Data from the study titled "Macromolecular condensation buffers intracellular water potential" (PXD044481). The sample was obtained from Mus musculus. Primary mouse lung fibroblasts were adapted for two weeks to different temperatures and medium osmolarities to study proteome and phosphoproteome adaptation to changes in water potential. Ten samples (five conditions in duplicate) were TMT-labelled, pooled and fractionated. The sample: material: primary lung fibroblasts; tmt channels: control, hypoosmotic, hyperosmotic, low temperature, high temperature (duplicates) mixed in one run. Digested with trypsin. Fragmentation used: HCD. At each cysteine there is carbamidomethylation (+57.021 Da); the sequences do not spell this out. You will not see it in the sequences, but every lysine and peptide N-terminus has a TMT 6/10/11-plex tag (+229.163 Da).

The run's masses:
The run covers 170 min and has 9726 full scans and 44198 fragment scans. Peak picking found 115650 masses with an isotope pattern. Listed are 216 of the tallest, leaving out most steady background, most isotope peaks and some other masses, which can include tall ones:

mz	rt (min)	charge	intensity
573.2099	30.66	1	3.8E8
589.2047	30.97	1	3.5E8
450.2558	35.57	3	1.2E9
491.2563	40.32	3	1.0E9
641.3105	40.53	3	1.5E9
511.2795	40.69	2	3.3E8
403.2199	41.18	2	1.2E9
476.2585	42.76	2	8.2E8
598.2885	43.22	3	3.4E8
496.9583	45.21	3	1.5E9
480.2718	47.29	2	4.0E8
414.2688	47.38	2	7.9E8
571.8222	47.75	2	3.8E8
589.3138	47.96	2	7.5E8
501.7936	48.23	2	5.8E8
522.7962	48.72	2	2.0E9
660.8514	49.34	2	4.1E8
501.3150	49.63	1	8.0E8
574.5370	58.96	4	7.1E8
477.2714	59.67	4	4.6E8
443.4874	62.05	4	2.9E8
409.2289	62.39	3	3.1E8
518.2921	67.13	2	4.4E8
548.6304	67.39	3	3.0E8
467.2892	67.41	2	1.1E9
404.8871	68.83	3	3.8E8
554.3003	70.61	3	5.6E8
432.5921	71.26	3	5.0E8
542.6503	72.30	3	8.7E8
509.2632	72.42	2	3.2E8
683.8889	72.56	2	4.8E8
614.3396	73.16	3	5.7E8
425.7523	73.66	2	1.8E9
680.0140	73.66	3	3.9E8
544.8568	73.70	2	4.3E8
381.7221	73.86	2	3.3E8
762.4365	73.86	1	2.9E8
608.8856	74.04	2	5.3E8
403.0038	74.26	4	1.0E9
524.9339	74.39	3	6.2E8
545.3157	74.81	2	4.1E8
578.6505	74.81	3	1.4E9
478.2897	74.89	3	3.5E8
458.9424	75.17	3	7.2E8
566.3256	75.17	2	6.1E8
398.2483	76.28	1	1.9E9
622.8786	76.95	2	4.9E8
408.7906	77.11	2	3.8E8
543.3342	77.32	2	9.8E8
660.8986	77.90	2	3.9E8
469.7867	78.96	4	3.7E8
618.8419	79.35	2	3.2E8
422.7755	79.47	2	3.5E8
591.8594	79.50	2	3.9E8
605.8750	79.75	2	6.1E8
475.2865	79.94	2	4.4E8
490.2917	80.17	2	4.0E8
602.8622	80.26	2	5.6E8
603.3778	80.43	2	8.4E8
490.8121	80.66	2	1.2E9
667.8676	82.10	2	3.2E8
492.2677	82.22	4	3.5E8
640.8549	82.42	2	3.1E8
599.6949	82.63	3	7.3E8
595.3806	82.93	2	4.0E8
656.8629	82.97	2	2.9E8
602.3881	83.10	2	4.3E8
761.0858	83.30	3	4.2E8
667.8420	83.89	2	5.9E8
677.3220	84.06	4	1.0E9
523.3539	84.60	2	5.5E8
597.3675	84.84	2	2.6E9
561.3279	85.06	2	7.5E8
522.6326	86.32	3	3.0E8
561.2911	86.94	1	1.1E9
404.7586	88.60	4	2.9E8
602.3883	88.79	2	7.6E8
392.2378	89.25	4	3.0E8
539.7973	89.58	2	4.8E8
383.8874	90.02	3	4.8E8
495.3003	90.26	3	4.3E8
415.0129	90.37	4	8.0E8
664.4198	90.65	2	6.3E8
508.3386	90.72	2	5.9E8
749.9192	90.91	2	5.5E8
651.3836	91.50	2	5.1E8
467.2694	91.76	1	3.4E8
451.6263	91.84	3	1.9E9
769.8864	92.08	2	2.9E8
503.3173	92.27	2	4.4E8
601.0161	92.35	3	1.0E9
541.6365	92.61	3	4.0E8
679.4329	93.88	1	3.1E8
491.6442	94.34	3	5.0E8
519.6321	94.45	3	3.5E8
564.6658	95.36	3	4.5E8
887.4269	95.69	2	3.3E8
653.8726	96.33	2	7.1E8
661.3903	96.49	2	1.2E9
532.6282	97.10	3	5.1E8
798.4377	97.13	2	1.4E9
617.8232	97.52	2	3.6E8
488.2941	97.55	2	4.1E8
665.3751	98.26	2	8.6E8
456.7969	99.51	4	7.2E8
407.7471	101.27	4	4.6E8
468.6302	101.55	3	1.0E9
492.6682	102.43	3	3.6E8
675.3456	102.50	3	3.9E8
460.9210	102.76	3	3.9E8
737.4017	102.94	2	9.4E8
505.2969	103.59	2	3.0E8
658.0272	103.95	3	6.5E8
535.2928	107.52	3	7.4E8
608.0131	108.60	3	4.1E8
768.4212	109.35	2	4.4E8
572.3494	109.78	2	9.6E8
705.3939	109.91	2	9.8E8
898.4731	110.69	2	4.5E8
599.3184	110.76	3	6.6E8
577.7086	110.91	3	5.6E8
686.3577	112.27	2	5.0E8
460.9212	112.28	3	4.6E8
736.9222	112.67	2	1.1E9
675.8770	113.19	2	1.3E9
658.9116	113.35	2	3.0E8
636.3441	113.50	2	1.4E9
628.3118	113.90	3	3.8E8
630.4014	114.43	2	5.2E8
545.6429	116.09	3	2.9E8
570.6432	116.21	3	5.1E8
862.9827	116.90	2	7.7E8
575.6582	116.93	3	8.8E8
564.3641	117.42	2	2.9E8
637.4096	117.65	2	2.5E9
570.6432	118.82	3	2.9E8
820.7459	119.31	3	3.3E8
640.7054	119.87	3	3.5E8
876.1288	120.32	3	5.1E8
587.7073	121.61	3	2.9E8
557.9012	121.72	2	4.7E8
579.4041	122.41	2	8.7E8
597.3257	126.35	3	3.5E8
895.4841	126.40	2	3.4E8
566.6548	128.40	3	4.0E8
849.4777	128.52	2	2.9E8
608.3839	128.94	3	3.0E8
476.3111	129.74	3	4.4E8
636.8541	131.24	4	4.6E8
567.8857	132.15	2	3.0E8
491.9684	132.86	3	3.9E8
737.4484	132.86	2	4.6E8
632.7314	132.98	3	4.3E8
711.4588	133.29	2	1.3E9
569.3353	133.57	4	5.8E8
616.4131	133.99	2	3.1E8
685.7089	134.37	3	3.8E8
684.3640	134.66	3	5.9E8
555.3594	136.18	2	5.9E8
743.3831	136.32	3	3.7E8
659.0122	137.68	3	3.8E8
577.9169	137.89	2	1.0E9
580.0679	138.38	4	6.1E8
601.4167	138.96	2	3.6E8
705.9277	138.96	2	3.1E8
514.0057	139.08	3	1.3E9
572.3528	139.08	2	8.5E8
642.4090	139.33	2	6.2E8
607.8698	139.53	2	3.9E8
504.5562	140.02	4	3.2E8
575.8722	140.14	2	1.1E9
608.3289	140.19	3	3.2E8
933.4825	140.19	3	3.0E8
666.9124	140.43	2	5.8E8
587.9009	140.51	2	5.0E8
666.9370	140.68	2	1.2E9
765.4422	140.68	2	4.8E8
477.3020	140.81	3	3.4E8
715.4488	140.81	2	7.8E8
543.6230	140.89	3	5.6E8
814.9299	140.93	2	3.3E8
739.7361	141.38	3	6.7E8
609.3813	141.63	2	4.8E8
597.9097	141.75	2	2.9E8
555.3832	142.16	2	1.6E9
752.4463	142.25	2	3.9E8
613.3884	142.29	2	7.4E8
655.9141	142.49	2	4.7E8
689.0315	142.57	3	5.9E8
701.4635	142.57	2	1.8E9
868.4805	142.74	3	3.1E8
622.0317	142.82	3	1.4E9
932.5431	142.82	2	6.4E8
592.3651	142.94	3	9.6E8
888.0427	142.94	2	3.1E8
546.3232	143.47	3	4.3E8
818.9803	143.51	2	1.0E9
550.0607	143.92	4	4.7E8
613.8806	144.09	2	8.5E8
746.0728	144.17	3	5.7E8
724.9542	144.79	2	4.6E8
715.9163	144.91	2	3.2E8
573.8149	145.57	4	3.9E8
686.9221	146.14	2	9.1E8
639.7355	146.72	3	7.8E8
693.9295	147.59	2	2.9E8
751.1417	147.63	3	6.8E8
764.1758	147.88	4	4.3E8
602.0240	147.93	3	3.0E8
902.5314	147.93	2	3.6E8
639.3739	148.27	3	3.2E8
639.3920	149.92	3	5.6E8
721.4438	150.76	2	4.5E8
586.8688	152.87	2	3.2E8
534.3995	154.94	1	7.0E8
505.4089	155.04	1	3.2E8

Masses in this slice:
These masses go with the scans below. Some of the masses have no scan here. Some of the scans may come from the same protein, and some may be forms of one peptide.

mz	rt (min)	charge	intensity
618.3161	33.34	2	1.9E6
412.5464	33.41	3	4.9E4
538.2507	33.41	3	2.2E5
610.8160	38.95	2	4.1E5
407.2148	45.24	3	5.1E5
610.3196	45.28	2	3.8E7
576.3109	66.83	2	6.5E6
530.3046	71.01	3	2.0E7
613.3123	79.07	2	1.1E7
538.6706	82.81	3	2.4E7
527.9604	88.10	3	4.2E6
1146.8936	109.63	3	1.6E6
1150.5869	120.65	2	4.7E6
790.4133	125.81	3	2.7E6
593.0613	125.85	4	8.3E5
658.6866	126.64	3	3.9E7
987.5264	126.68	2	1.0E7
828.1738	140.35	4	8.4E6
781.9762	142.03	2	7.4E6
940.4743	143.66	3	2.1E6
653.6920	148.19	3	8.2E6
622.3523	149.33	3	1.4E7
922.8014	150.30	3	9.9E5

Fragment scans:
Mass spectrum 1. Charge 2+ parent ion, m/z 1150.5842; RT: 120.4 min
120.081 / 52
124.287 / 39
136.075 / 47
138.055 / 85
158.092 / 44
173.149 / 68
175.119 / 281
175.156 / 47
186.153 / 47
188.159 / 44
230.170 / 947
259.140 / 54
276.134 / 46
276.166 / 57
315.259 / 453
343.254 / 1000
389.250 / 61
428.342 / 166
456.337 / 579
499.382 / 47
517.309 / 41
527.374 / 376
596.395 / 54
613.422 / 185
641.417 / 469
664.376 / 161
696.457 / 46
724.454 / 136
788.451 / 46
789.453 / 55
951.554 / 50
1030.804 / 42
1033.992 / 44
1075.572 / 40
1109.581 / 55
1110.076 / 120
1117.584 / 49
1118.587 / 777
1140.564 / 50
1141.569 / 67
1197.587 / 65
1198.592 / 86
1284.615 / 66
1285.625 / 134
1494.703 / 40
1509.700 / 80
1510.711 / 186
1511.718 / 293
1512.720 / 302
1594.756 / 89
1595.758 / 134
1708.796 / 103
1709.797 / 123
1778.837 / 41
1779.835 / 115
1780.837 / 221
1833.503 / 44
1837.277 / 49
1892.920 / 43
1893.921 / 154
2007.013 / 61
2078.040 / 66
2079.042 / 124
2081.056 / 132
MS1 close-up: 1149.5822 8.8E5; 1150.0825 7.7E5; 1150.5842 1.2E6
Fragment ions: no assignments
Peptide: no peptide assigned

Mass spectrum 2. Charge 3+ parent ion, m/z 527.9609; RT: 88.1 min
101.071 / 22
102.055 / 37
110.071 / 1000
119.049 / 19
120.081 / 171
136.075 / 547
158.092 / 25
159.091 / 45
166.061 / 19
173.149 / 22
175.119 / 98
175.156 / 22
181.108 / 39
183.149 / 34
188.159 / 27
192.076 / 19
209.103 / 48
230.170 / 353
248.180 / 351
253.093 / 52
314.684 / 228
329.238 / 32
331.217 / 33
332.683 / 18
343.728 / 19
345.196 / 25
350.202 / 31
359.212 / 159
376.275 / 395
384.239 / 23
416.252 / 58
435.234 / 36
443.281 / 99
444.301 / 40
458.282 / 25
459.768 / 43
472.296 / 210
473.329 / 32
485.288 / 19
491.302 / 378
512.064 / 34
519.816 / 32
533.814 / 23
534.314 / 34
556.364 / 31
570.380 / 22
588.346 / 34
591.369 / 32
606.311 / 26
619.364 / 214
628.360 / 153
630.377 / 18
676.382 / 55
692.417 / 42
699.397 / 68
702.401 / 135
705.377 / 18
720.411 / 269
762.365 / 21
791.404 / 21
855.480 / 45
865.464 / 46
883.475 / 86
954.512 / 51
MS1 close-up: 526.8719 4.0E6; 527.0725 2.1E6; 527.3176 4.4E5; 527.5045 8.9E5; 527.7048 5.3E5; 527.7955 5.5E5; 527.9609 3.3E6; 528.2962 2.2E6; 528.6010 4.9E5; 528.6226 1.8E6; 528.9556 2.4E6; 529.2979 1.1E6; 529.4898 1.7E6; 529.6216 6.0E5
Fragment ions:
y1: 376.275
y2: 491.302
y3: 628.360
y3++: 314.684
y4: 699.397
y4++: 350.202
b1: 359.212
b2: 472.296
b3: 619.364
b4: 720.411
b5: 883.475
b6: 954.512
b4-H2O: 702.401
b5-H2O: 865.464
a1: 331.217
a2: 444.301
a3: 591.369
a4: 692.417
a5: 855.480
int. AH-CO: 181.108
int. AH: 209.103
int. HD: 253.093
immonium E: 102.055
immonium H: 110.071
immonium F: 120.081
immonium Y: 136.075
cleaved tag: 230.170
Peptide: EIFTYAHDK
Certainty: 99%
Competing matches: nothing close
Source protein: Nuclear receptor subfamily 1 group D member 1 (Nr1d1, Q3UV55)

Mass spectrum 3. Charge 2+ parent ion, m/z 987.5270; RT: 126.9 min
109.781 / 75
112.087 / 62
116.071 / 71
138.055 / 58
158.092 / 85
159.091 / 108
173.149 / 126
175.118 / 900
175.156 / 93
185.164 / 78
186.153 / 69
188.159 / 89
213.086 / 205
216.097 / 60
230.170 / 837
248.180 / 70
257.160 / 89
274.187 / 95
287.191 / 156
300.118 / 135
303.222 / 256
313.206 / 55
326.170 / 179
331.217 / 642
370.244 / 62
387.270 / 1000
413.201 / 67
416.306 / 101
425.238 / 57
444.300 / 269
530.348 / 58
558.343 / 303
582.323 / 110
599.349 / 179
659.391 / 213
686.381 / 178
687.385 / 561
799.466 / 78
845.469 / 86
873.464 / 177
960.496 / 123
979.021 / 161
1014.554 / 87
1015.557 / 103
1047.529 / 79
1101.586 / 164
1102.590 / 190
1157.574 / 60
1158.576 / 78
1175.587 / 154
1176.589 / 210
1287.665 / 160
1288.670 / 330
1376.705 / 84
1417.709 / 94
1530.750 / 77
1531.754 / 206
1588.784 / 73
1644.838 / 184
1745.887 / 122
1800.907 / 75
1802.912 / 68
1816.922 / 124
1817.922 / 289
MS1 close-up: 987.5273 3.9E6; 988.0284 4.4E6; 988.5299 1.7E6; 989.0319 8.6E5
Fragment ions:
y1: 175.118
y2: 274.187
y3: 387.270
y5: 599.349
y6: 686.381
y7: 799.466
y9: 1014.554
y10: 1101.586
y11: 1287.665
y13: 1530.750
b1: 331.217
b2: 444.300
b3: 558.343
b4: 687.385
b5: 873.464
b6: 960.496
b7: 1047.529
b8: 1175.587
b9: 1288.670
y1-NH3: 158.092
y2-NH3: 257.160
y3-NH3: 370.244
y5-NH3: 582.323
b8-H2O: 1157.574
a1: 303.222
a2: 416.306
a3: 530.348
a4: 659.391
a5: 845.469
int. PD: 213.086
int. SQ: 216.097
int. SPD: 300.118
int. PDL: 326.170
int. ISPD: 413.201
int. PDLV: 425.238
immonium R-NH3: 112.087
immonium W: 159.091
cleaved tag: 230.170
y9 13C: 1015.557
y10 13C: 1102.590
b8-H2O 13C: 1158.576
b8 13C: 1176.589
Peptide: TLNEWSSQISPDLVR
Certainty: 99%
Competing matches: nothing close
Source protein: Glutamate--cysteine ligase regulatory subunit (Gclm, O09172)

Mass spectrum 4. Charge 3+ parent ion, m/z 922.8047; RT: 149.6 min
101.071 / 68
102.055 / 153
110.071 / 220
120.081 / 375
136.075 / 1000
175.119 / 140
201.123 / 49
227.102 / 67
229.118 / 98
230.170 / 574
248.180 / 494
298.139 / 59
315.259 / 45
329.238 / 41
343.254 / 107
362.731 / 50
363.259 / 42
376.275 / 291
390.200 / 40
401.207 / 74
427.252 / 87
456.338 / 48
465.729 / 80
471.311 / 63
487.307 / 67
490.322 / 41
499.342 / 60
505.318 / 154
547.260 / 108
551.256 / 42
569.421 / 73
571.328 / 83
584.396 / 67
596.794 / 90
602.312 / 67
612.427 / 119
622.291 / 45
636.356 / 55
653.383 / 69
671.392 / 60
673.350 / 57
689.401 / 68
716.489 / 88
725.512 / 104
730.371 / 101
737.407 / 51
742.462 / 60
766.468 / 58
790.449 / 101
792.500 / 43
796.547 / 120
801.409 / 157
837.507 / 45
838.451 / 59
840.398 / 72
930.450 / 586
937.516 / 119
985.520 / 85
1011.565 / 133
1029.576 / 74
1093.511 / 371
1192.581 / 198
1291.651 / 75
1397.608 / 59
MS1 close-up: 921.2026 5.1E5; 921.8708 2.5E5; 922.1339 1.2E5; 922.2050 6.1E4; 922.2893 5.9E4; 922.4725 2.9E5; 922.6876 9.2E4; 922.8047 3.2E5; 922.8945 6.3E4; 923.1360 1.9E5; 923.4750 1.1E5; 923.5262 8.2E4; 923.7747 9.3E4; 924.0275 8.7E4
Fragment ions: no assignments
Peptide: no reliable match

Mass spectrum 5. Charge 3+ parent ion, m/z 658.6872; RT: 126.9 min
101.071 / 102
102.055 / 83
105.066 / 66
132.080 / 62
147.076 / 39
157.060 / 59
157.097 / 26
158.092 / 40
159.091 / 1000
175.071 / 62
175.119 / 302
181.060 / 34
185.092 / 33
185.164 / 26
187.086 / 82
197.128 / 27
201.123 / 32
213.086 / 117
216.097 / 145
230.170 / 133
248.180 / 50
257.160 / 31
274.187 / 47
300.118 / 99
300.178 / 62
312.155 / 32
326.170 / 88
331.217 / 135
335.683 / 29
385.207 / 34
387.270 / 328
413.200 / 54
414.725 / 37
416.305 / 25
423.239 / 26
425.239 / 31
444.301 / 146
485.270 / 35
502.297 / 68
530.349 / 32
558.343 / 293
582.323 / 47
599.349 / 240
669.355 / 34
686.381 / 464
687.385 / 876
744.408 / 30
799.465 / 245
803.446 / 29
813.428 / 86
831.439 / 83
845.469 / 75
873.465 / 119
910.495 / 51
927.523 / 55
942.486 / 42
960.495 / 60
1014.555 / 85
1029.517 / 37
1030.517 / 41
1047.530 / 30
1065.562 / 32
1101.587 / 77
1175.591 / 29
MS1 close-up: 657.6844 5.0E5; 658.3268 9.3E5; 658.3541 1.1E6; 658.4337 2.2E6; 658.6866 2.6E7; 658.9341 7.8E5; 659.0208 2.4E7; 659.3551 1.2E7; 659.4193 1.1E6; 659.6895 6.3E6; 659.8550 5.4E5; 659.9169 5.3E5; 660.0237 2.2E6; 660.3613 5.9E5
Same neutral mass as scan 3, in a different charge state and at about the same time. Recurring here: that scan's y1, y2, y3, y5, y6, y7, y9 and y10.
Fragment ions:
y1: 175.119
y2: 274.187
y3: 387.270
y4: 502.297
y5: 599.349
y5++: 300.178
y6: 686.381
y7: 799.465
y8: 927.523
y9: 1014.555
y10: 1101.587
b1: 331.217
b2: 444.301
b3: 558.343
b4: 687.385
b5: 873.465
b6: 960.495
b7: 1047.530
b8: 1175.591
y1-NH3: 158.092
y2-NH3: 257.160
y4-NH3: 485.270
y5-NH3: 582.323
y6-NH3: 669.355
y8-NH3: 910.495
b6-H2O: 942.486
b7-H2O: 1029.517
a2: 416.305
a3: 530.349
a5: 845.469
int. SS-CO: 147.076
int. SS-H2O: 157.060
int. SP-CO: 157.097
int. SS: 175.071
int. SP: 185.092
int. IS: 201.123
int. PD: 213.086
int. SQ: 216.097
int. SPD: 300.118
int. PDL: 326.170
int. ISPD: 413.200
int. PDLV: 425.239
immonium Q: 101.071
immonium E: 102.055
immonium W: 159.091
cleaved tag: 230.170
b7-H2O 13C: 1030.517
Peptide: TLNEWSSQISPDLVR
Certainty: 99%
Competing matches: nothing close
Source protein: Glutamate--cysteine ligase regulatory subunit (Gclm, O09172)

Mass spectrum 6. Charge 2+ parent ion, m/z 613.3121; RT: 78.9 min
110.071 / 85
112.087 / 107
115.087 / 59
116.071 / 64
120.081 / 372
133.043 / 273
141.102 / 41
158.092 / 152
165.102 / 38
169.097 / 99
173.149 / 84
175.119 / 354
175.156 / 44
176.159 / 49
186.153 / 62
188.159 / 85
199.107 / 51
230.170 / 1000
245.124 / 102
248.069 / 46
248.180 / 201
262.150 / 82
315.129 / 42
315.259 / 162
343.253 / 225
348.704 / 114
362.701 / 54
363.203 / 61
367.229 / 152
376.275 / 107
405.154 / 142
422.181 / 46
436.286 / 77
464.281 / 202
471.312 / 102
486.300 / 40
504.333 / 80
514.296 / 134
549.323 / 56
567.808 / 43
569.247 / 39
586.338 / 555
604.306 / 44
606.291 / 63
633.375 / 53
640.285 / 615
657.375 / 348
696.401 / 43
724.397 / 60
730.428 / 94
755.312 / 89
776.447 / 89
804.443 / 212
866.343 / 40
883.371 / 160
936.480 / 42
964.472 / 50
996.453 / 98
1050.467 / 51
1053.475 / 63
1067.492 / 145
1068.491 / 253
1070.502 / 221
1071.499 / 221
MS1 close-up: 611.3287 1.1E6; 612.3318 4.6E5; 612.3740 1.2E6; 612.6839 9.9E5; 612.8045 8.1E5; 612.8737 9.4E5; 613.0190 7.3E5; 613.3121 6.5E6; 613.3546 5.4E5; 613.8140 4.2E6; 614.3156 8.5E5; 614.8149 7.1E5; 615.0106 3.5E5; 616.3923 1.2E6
Fragment ions:
y1: 175.119
y2: 262.150
y3: 422.181
y4: 569.247
y5: 640.285
y6: 755.312
y7: 883.371
b1: 343.253
b2: 471.312
b3: 586.338
b4: 657.375
b5: 804.443
b6: 964.472
y1-NH3: 158.092
y2-NH3: 245.124
y3-NH3: 405.154
y7-NH3: 866.343
a1: 315.259
a5: 776.447
a6: 936.480
prec-H2O++: 604.306
int. CS: 248.069
int. QDA: 315.129
immonium R-NH3: 112.087
immonium F: 120.081
immonium C(cam): 133.043
cleaved tag: 230.170
Peptide: LQDAFCSR
Certainty: 99%
Competing matches: nothing close
Source protein: Tether containing UBX domain for GLUT4 (Aspscr1, Q8VBT9)

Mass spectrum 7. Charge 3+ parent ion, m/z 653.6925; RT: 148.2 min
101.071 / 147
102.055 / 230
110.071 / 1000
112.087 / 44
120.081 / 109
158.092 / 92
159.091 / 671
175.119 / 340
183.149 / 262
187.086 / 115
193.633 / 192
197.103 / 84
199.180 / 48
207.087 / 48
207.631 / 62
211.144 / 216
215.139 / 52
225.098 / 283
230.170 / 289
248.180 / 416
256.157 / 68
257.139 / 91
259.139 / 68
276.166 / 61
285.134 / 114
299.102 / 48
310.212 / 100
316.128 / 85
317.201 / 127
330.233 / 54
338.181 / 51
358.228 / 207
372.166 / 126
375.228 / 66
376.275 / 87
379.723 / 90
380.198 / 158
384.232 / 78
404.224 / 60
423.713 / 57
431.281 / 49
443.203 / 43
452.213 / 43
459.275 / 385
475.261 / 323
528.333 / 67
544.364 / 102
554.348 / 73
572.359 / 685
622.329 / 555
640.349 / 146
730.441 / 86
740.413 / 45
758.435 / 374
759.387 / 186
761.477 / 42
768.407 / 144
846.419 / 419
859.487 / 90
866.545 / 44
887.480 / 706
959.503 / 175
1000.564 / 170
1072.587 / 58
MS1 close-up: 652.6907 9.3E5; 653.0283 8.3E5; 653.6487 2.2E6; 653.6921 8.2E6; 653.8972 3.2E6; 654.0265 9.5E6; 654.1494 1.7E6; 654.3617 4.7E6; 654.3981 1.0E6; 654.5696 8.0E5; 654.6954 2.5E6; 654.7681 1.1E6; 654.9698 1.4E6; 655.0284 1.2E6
Fragment ions:
y1: 175.119
y2: 276.166
y3: 404.224
y4: 475.261
y5: 622.329
y6: 759.387
y6++: 380.198
y7: 846.419
y7++: 423.713
y8: 959.503
y9: 1072.587
b1: 358.228
b2: 459.275
b3: 572.359
b4: 758.435
b5: 887.480
b6: 1000.564
y1-NH3: 158.092
y2-NH3: 259.139
b3-H2O: 554.348
a1: 330.233
a2: 431.281
a3: 544.364
a4: 730.441
a5: 859.487
int. SH-CO: 197.103
int. SH-H2O: 207.087
int. TL: 215.139
int. SH: 225.098
int. HF-CO: 257.139
int. HF: 285.134
int. WE: 316.128
int. LSH: 338.181
int. SHF: 372.166
int. SHFA: 443.203
immonium Q: 101.071
immonium E: 102.055
immonium H: 110.071
immonium R-NH3: 112.087
immonium F: 120.081
immonium W: 159.091
cleaved tag: 230.170
Peptide: QTLWELLSHFAQTR
Certainty: 99%
Competing matches: nothing close
Source protein: Tether containing UBX domain for GLUT4 (Aspscr1, Q8VBT9)

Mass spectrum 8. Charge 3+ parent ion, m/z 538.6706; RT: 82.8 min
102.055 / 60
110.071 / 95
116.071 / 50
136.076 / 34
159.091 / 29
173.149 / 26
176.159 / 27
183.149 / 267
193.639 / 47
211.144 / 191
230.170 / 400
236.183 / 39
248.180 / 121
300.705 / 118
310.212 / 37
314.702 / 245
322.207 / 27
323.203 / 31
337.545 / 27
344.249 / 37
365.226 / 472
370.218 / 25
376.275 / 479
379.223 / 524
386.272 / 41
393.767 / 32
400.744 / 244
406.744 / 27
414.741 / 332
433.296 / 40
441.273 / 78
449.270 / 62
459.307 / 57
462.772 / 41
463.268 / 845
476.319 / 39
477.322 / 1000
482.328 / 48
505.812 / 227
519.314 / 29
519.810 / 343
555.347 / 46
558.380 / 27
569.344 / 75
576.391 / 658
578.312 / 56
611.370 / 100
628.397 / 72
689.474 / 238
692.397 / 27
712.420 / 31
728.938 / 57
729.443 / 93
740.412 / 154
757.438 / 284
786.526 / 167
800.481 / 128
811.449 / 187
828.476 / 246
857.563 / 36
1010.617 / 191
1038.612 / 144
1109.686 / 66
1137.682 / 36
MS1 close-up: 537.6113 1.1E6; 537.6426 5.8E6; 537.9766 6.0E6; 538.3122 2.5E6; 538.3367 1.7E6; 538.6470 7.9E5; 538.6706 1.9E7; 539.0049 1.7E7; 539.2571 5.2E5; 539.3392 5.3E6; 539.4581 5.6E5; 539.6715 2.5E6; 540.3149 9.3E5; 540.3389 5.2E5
Fragment ions:
y1: 376.275
y2: 477.322
y3: 576.391
y4: 689.474
y5: 786.526
y5++: 393.767
y6: 857.563
b1: 386.272
b1++: 193.639
b3: 628.397
b3++: 314.702
b4: 757.438
b4++: 379.223
b5: 828.476
b5++: 414.741
b6++: 463.268
b7: 1038.612
b7++: 519.810
b8: 1137.682
b8++: 569.344
y2-H2O: 459.307
y3-H2O: 558.380
b2-NH3: 482.328
b3-NH3: 611.370
b4-NH3: 740.412
b4-H2O++: 370.218
b5-NH3: 811.449
a4: 729.443
a5: 800.481
a7: 1010.617
a8: 1109.686
int. PL-CO: 183.149
int. PL: 211.144
int. PLV: 310.212
immonium E: 102.055
cleaved tag: 230.170
Peptide: RLEEAPLVTK
Certainty: 99%
Competing matches: nothing close
Source protein: Tether containing UBX domain for GLUT4 (Aspscr1, Q8VBT9)

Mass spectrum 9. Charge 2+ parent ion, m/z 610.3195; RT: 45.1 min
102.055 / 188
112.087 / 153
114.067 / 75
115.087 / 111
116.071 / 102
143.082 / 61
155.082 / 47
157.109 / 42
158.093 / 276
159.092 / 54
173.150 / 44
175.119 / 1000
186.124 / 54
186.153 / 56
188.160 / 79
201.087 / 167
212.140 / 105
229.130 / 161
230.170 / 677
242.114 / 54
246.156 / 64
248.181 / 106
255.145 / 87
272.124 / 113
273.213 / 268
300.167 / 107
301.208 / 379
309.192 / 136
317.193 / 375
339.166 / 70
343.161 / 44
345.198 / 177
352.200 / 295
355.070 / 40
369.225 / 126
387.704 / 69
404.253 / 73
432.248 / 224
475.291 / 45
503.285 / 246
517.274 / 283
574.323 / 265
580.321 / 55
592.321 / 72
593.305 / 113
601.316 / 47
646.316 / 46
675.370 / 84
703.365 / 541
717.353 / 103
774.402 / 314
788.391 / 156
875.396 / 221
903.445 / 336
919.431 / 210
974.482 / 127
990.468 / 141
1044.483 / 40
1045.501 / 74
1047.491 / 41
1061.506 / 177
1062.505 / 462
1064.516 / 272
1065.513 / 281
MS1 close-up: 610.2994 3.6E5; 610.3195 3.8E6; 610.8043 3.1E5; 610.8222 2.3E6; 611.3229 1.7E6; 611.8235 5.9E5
Fragment ions:
y1: 175.119
y2: 246.156
y3: 317.193
y5: 517.274
y6: 646.316
y7: 717.353
y8: 788.391
y9: 919.431
b1: 301.208
b2: 432.248
b3: 503.285
b4: 574.323
b5: 703.365
b6: 774.402
b7: 903.445
b8: 974.482
y1-H2O: 157.109
y1-NH3: 158.093
y2-NH3: 229.130
y3-NH3: 300.167
a1: 273.213
a2: 404.253
a3: 475.291
a5: 675.370
prec-H2O++: 601.316
int. AA-CO: 115.087
int. AA: 143.082
int. AE: 201.087
int. AAE: 272.124
int. AAEA: 343.161
immonium E: 102.055
immonium R-NH3: 112.087
cleaved tag: 230.170
Peptide: AMAAEAEAAR
Certainty: 99%
Competing matches: nothing close
Source protein: Stomatin (Stom, P54116)

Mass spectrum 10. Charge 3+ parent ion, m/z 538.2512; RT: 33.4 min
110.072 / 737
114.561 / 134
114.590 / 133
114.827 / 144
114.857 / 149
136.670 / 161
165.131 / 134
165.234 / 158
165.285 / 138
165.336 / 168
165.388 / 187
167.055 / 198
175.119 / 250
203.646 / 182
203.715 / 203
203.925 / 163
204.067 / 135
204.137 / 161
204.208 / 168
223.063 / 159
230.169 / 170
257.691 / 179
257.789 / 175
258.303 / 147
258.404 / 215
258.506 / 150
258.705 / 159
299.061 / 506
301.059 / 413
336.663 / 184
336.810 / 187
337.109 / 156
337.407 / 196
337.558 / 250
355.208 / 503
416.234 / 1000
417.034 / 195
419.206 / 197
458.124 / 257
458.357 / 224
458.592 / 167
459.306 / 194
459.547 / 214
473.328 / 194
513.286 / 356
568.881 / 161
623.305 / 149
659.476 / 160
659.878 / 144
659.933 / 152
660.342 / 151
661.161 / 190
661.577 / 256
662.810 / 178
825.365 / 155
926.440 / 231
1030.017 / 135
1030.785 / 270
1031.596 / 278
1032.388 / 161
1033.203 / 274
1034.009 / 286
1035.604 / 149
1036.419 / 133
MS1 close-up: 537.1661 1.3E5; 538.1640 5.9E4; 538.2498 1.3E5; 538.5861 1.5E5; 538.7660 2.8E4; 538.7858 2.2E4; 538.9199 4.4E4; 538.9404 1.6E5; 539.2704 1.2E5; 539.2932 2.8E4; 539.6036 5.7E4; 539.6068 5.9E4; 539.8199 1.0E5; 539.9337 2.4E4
Fragment ions:
y1: 175.119
y3: 419.206
b2: 416.234
b3: 513.286
b7: 926.440
y3-CH4SO: 355.208
y5-CH4SO: 623.305
y7-CH4SO: 825.365
immonium H: 110.072
cleaved tag: 230.169
Peptide: GEPPNSDMHPM[+15.9949]R
Certainty: 85%
Competing matches: nothing close
Source protein: Serine/threonine-protein kinase 26 (Stk26, Q99JT2)

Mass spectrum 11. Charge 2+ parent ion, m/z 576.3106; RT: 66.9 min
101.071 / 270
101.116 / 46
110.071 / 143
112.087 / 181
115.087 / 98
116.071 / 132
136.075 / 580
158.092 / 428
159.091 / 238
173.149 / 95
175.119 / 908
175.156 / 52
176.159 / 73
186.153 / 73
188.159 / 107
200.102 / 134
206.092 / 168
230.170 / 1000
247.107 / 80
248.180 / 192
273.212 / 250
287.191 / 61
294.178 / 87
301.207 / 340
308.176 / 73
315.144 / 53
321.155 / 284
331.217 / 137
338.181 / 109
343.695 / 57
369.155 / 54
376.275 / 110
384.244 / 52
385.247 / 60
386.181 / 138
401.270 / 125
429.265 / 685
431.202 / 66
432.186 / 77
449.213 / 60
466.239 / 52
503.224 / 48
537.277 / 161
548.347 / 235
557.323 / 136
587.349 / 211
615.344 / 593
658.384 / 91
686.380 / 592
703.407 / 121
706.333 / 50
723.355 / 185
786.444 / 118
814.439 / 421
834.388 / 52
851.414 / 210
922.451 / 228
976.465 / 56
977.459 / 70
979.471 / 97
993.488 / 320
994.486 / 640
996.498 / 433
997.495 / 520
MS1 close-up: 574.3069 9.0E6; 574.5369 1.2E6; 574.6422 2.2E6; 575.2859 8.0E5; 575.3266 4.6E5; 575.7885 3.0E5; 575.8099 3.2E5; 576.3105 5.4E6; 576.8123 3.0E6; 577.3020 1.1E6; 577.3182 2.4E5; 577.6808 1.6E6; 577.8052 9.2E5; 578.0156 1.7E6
Fragment ions:
y1: 175.119
y2: 338.181
y3: 466.239
y4: 537.277
y5: 723.355
y6: 851.414
b1: 301.207
b2: 429.265
b3: 615.344
b4: 686.380
b5: 814.439
y1-NH3: 158.092
y2-NH3: 321.155
y3-NH3: 449.213
y5-NH3: 706.333
y6-NH3: 834.388
a1: 273.212
a2: 401.270
a3: 587.349
a4: 658.384
a5: 786.444
int. AQ: 200.102
int. QW: 315.144
int. QWA: 386.181
immonium Q: 101.071
immonium R-NH3: 112.087
immonium Y: 136.075
immonium W: 159.091
cleaved tag: 230.170
Peptide: AQWAQYR
Certainty: 99%
Competing matches: nothing close
Source protein: Rab GTPase-binding effector protein 1 (Rabep1, O35551)

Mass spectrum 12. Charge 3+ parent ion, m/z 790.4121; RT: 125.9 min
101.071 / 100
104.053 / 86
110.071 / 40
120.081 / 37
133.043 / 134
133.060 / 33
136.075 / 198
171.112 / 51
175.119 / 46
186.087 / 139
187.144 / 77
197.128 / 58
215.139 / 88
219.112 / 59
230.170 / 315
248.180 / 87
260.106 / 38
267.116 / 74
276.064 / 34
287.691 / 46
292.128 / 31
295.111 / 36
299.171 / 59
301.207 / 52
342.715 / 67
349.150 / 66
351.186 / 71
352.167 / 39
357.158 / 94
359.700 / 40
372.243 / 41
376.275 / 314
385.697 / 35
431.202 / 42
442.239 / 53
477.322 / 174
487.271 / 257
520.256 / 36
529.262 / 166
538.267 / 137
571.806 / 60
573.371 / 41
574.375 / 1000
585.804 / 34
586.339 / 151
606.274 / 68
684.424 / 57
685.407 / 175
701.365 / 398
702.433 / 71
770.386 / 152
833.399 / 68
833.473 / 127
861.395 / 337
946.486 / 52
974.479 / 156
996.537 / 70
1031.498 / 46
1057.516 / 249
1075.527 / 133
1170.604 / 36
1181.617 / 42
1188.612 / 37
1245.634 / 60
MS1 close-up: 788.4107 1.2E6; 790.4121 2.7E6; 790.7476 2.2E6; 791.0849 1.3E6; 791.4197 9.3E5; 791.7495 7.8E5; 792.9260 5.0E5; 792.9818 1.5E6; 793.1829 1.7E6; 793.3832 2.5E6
Fragment ions:
y1: 376.275
y2: 477.322
y3: 574.375
y3++: 287.691
y4: 702.433
y5: 833.473
y6: 996.537
y8: 1181.617
b1: 301.207
b2: 372.243
b3: 487.271
b4: 586.339
b5: 701.365
b6: 861.395
b7: 974.479
b8: 1075.527
b9: 1188.612
b10: 1245.634
y4-H2O: 684.424
y4-NH3: 685.407
y4-H2O++: 342.715
b8-H2O: 1057.516
b9-H2O: 1170.604
a6: 833.399
a7: 946.486
int. LG: 171.112
int. GQ: 186.087
int. LT-CO: 187.144
int. LT-H2O: 197.128
int. LT: 215.139
int. MQ: 260.106
int. YM-CO: 267.116
int. DC: 276.064
int. QY: 292.128
int. YM: 295.111
int. LGQ: 299.171
int. GQY: 349.150
int. MQP: 357.158
immonium Q: 101.071
immonium M: 104.053
immonium C(cam): 133.043
immonium Y: 136.075
cleaved tag: 230.170
Peptide: AADVDCLTLGQYMQPTK
Certainty: 99%
Competing matches: nothing close
Source protein: Lipoyl synthase, mitochondrial (Lias, Q99M04)

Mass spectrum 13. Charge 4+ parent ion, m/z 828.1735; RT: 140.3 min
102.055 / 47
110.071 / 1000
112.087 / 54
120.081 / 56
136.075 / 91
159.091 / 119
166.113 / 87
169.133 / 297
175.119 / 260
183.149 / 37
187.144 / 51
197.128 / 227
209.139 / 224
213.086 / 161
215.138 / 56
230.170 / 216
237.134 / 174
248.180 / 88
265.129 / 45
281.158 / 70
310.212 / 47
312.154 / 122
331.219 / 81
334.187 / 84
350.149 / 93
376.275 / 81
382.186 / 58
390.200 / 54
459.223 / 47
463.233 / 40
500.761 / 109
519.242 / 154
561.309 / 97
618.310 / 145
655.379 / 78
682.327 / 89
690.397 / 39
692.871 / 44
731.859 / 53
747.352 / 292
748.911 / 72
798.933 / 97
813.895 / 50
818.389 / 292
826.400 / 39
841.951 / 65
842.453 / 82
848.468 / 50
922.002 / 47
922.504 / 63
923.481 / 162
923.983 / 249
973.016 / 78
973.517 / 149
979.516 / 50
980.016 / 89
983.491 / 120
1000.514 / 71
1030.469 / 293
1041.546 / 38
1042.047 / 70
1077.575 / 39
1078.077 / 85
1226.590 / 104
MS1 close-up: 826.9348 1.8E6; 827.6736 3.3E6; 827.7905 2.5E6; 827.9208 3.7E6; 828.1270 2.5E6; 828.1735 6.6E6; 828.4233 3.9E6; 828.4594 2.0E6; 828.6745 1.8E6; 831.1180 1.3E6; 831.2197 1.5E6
Fragment ions:
y1: 175.119
y2: 331.219
y2++: 166.113
y4: 561.309
y4++: 281.158
y8: 1000.514
y8++: 500.761
y13++: 748.911
y14++: 841.951
y15++: 923.481
y16++: 973.016
y17++: 1041.546
b1: 390.200
b2: 519.242
b3: 618.310
b4: 747.352
b5: 818.389
b7: 1030.469
b9: 1226.590
b10++: 682.327
b11++: 731.859
y8-NH3: 983.491
int. PV-CO: 169.133
int. PV: 197.128
int. VH-CO: 209.139
int. PD: 213.086
int. VH: 237.134
int. DPV: 312.154
int. PVH: 334.187
int. YW: 350.149
int. YWL: 463.233
immonium E: 102.055
immonium H: 110.071
immonium R-NH3: 112.087
immonium Y: 136.075
immonium W: 159.091
cleaved tag: 230.170
y14++ 13C: 842.453
y15++ 13C: 923.983
y16++ 13C: 973.517
y17++ 13C: 1042.047
Peptide: CEVEAPDPVHVYWLLNGVPVQDTERR picked at isotope +2
Certainty: 99%
Competing matches: nothing close
Source protein: Inactive tyrosine-protein kinase 7 (Ptk7, Q8BKG3)

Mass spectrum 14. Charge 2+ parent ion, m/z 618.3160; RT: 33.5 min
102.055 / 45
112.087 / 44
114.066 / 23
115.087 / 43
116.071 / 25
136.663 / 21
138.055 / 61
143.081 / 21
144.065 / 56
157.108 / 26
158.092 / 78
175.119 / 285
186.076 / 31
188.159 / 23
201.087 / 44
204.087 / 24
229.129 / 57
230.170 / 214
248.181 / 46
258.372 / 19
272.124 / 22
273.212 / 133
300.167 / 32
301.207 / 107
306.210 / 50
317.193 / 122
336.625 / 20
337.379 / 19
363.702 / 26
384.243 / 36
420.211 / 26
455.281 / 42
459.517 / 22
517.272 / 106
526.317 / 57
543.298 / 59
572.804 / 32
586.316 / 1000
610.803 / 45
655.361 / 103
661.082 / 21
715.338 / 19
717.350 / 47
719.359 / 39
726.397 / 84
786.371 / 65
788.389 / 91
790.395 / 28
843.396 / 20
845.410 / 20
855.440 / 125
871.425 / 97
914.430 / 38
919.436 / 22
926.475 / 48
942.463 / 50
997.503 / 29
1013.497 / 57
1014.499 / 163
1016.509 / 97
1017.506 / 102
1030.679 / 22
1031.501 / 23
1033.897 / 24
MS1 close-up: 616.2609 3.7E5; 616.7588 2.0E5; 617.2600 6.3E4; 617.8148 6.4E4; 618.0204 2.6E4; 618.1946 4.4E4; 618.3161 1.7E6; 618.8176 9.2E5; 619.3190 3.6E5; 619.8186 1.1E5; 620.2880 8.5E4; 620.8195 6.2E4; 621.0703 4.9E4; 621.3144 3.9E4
Against scan 9, the neutral mass is about 15.99 Da heavier. Shared peaks include that scan's b1, y1, y3, y5, y7 and y8. Moved by the same mass: that scan's b5 to 719.359, b6 to 790.395, b7 to 919.436.
Fragment ions:
y1: 175.119
y3: 317.193
y5: 517.272
y7: 717.350
y8: 788.389
b1: 301.207
b5: 719.359
b6: 790.395
b7: 919.436
y1-H2O: 157.108
y1-NH3: 158.092
y2-NH3: 229.129
y3-NH3: 300.167
y9-CH4SO: 871.425
b2-CH4SO: 384.243
b3-CH4SO: 455.281
b4-CH4SO: 526.317
b5-CH4SO: 655.361
b6-CH4SO: 726.397
b7-CH4SO: 855.440
b8-CH4SO: 926.475
a1: 273.212
prec-CH4SO++: 586.316
int. AAE: 272.124
immonium E: 102.055
immonium R-NH3: 112.087
cleaved tag: 230.170
Peptide: AM[+15.9949]AAEAEAAR
Certainty: 99%
Competing matches: nothing close
Source protein: Stomatin (Stom, P54116)

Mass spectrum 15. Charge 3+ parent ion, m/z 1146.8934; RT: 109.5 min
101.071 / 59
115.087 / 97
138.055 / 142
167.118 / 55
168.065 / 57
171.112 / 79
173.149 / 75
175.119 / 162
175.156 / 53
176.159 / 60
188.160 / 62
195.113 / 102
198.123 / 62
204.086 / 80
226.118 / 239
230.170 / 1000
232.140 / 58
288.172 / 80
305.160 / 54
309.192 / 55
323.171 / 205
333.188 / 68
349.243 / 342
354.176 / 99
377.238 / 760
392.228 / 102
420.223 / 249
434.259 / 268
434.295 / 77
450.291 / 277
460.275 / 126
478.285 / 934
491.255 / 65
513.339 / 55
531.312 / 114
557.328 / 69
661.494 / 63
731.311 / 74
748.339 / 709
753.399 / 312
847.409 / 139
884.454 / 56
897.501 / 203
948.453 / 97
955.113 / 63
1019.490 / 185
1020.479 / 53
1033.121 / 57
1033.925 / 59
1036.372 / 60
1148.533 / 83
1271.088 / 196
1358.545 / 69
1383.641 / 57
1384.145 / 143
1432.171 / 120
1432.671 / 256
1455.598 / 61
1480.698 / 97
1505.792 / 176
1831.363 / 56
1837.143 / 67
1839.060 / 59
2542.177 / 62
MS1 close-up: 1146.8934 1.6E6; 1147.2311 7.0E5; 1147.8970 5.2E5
Fragment ions:
y1: 175.119
y2: 232.140
y3: 333.188
y5: 491.255
y7: 748.339
y8: 847.409
y9: 948.453
y10: 1019.490
y11: 1148.533
y12: 1505.792
y12++: 753.399
y14++: 884.454
y20++: 1271.088
y22++: 1383.641
y23++: 1432.171
y23+++: 955.113
y24++: 1480.698
b1: 377.238
b2: 478.285
b6: 897.501
y7-NH3: 731.311
b2-H2O: 460.275
b3-H2O: 557.328
a1: 349.243
a2: 450.291
int. PP-CO: 167.118
int. PP: 195.113
int. PQ-CO: 198.123
int. PQ: 226.118
int. PPQ: 323.171
int. QPQ: 354.176
int. PPPQ: 420.223
immonium Q: 101.071
cleaved tag: 230.170
y22++ 13C: 1384.145
y23++ 13C: 1432.671
Peptide: FTPPPQPQQCMEFDKEATVPCSATGR picked at isotope +1
Certainty: 99%
Competing matches: nothing close
Source protein: Inactive tyrosine-protein kinase 7 (Ptk7, Q8BKG3)

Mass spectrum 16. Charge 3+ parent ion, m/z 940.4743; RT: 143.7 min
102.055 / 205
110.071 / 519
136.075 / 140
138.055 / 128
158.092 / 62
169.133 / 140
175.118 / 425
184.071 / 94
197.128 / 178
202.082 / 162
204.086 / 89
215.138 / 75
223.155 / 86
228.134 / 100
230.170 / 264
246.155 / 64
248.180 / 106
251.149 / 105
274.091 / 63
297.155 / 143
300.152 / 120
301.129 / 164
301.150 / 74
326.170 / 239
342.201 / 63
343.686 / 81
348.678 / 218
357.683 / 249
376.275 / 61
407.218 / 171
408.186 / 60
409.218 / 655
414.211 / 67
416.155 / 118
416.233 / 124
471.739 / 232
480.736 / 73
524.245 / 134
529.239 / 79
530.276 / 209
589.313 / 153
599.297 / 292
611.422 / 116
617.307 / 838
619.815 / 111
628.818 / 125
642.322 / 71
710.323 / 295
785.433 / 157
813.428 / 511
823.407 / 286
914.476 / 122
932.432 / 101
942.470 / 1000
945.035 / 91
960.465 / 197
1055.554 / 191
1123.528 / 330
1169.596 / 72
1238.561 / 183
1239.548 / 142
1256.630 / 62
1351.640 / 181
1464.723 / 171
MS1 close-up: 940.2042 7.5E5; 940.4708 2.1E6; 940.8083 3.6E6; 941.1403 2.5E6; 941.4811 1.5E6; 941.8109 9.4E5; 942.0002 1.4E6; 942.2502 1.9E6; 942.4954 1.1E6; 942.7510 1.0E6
Fragment ions:
y1: 175.118
y2: 246.155
y3: 409.218
y4: 524.245
y5: 710.323
y6: 823.407
y7: 960.465
y7++: 480.736
y8: 1123.528
y9: 1238.561
y10: 1351.640
y11: 1464.723
b2: 416.233
b3: 530.276
b4: 617.307
b6: 813.428
b7: 942.470
b8: 1055.554
b9: 1169.596
b10: 1256.630
y1-NH3: 158.092
b4-H2O: 599.297
a4: 589.313
a6: 785.433
a7: 914.476
int. PV-CO: 169.133
int. NS-H2O: 184.071
int. PV: 197.128
int. NS: 202.082
int. HL-CO: 223.155
int. IN: 228.134
int. HL: 251.149
int. YH: 301.129
int. NSV: 301.150
int. PVE: 326.170
int. VEI: 342.201
int. YHL: 414.211
int. DYH: 416.155
int. LDYH: 529.239
immonium E: 102.055
immonium H: 110.071
immonium Y: 136.075
cleaved tag: 230.170
Peptide: GENSPVEINSVLLDYHLWDYAR
Certainty: 99%
Competing matches: nothing close
Source protein: Queuosine 5'-phosphate N-glycosylase/hydrolase (QNG1, G3X8U3)

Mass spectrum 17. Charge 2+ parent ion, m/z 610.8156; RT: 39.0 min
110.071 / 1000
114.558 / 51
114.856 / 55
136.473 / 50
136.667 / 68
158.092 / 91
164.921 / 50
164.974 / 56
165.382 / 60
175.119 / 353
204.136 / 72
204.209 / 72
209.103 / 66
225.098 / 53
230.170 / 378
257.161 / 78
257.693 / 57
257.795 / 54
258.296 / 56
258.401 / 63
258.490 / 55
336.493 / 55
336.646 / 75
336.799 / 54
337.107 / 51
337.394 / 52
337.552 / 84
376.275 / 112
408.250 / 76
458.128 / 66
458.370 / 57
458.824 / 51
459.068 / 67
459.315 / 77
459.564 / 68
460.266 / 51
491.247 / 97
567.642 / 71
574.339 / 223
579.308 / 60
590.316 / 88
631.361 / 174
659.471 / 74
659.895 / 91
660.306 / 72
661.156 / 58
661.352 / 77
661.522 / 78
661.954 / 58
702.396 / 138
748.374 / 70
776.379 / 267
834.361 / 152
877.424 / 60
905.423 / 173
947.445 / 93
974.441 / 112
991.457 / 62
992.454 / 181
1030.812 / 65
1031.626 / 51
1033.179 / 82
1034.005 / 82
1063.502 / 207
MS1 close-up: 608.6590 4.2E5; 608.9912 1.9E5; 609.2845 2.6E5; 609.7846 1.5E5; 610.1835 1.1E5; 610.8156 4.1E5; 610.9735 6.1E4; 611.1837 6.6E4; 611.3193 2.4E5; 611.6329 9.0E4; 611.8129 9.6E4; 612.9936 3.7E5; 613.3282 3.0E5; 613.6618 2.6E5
Fragment ions:
y1: 175.119
y6: 748.374
y7: 877.424
b5: 834.361
b6: 947.445
y1-NH3: 158.092
y2-NH3: 257.161
cleaved tag: 230.170
Peptide: NENCSIVR
Certainty: 90%
Competing matches: nothing close
Source protein: Nuclear receptor subfamily 1 group D member 1 (Nr1d1, Q3UV55)

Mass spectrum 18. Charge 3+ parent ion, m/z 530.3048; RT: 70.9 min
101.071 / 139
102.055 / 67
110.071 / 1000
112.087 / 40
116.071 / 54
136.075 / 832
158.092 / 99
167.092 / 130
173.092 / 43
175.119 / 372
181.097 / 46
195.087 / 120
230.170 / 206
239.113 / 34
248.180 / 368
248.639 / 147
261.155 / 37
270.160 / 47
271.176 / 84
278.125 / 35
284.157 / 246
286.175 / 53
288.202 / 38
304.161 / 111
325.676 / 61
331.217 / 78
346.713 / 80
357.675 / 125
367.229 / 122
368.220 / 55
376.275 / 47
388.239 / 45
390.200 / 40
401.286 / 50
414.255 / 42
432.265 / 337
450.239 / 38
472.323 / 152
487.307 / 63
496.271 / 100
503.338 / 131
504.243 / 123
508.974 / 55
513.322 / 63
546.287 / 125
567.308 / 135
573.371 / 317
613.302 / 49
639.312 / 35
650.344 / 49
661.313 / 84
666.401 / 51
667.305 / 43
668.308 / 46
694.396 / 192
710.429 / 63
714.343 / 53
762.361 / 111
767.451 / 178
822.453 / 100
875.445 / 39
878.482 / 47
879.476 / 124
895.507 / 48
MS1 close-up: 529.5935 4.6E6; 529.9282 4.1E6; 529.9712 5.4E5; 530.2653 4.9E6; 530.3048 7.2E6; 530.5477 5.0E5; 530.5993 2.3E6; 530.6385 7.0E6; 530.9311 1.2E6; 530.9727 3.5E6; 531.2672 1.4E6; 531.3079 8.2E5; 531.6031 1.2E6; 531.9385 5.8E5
Fragment ions:
y1: 175.119
y2: 288.202
y3: 401.286
y4: 472.323
y5: 573.371
y6: 710.429
y7: 767.451
y8: 895.507
b1: 331.217
b2: 432.265
b4: 694.396
b5: 822.453
b6: 879.476
y1-NH3: 158.092
y2-NH3: 271.176
y6-H2O++: 346.713
y8-NH3: 878.482
b2-H2O: 414.255
b3-H2O: 513.322
a3: 503.338
a4: 666.401
int. GH-CO: 167.092
int. TA: 173.092
int. GH: 195.087
int. HT: 239.113
int. TAL: 286.175
immonium Q: 101.071
immonium H: 110.071
immonium R-NH3: 112.087
immonium Y: 136.075
cleaved tag: 230.170
Peptide: TTVYQGHTALLR
Certainty: 99%
Competing matches: nothing close
Source protein: Inactive tyrosine-protein kinase 7 (Ptk7, Q8BKG3)
Looks chimeric with: HEAM[+15.9949]ITDLEER, 3+, precursor 530.27. Ions: y2 304.161, b2 496.271, y4 546.287, b3 567.308, y5 661.313, b4 714.343, y6 762.361, y7 875.445

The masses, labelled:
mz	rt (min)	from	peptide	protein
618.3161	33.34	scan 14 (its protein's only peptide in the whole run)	AM[+15.9949]AAEAEAAR	Stom (rests on one peptide)
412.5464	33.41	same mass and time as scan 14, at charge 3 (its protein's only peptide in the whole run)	AM[+15.9949]AAEAEAAR	Stom (rests on one peptide)
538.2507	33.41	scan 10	GEPPNSDMHPM[+15.9949]R	Stk26
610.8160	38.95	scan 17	NENCSIVR	Nr1d1
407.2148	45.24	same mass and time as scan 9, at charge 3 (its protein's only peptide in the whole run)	AMAAEAEAAR	Stom (rests on one peptide)
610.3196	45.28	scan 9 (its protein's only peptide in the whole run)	AMAAEAEAAR	Stom (rests on one peptide)
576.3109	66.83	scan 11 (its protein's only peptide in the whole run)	AQWAQYR	Rabep1 (rests on one peptide)
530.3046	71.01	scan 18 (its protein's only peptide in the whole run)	TTVYQGHTALLR	Ptk7 (rests on one peptide)
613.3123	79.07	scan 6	LQDAFCSR	Aspscr1
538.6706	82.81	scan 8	RLEEAPLVTK	Aspscr1
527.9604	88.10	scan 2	EIFTYAHDK	Nr1d1
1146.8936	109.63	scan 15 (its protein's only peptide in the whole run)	FTPPPQPQQCMEFDKEATVPCSATGR picked at isotope +1	Ptk7 (rests on one peptide)
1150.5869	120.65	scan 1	no label	-
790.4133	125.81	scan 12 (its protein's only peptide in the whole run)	AADVDCLTLGQYMQPTK	Lias (rests on one peptide)
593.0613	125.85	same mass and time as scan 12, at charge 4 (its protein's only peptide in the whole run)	AADVDCLTLGQYMQPTK	Lias (rests on one peptide)
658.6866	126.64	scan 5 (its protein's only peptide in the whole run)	TLNEWSSQISPDLVR	Gclm (rests on one peptide)
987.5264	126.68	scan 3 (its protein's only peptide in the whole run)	TLNEWSSQISPDLVR	Gclm (rests on one peptide)
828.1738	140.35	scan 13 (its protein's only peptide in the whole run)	CEVEAPDPVHVYWLLNGVPVQDTERR picked at isotope +2	Ptk7 (rests on one peptide)
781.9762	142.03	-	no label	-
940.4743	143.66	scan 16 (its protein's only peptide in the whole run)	GENSPVEINSVLLDYHLWDYAR	QNG1 (rests on one peptide)
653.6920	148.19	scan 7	QTLWELLSHFAQTR	Aspscr1
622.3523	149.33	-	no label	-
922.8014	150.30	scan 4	no label	-

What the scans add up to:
- Scans 2 and 17: 2 peptides of Nuclear receptor subfamily 1 group D member 1 (Nr1d1, Q3UV55). These scans cover residues 173-180 and 299-307 of its 615 residues.
- Scans 6, 7 and 8: 3 peptides of Tether containing UBX domain for GLUT4 (Aspscr1, Q8VBT9). These scans cover residues 104-125 and 361-370 of its 550 residues.
- Scans 13, 15 and 18: 3 peptides of Inactive tyrosine-protein kinase 7 (Ptk7, Q8BKG3). These scans cover residues 45-70, 496-521 and 593-604 of its 1062 residues.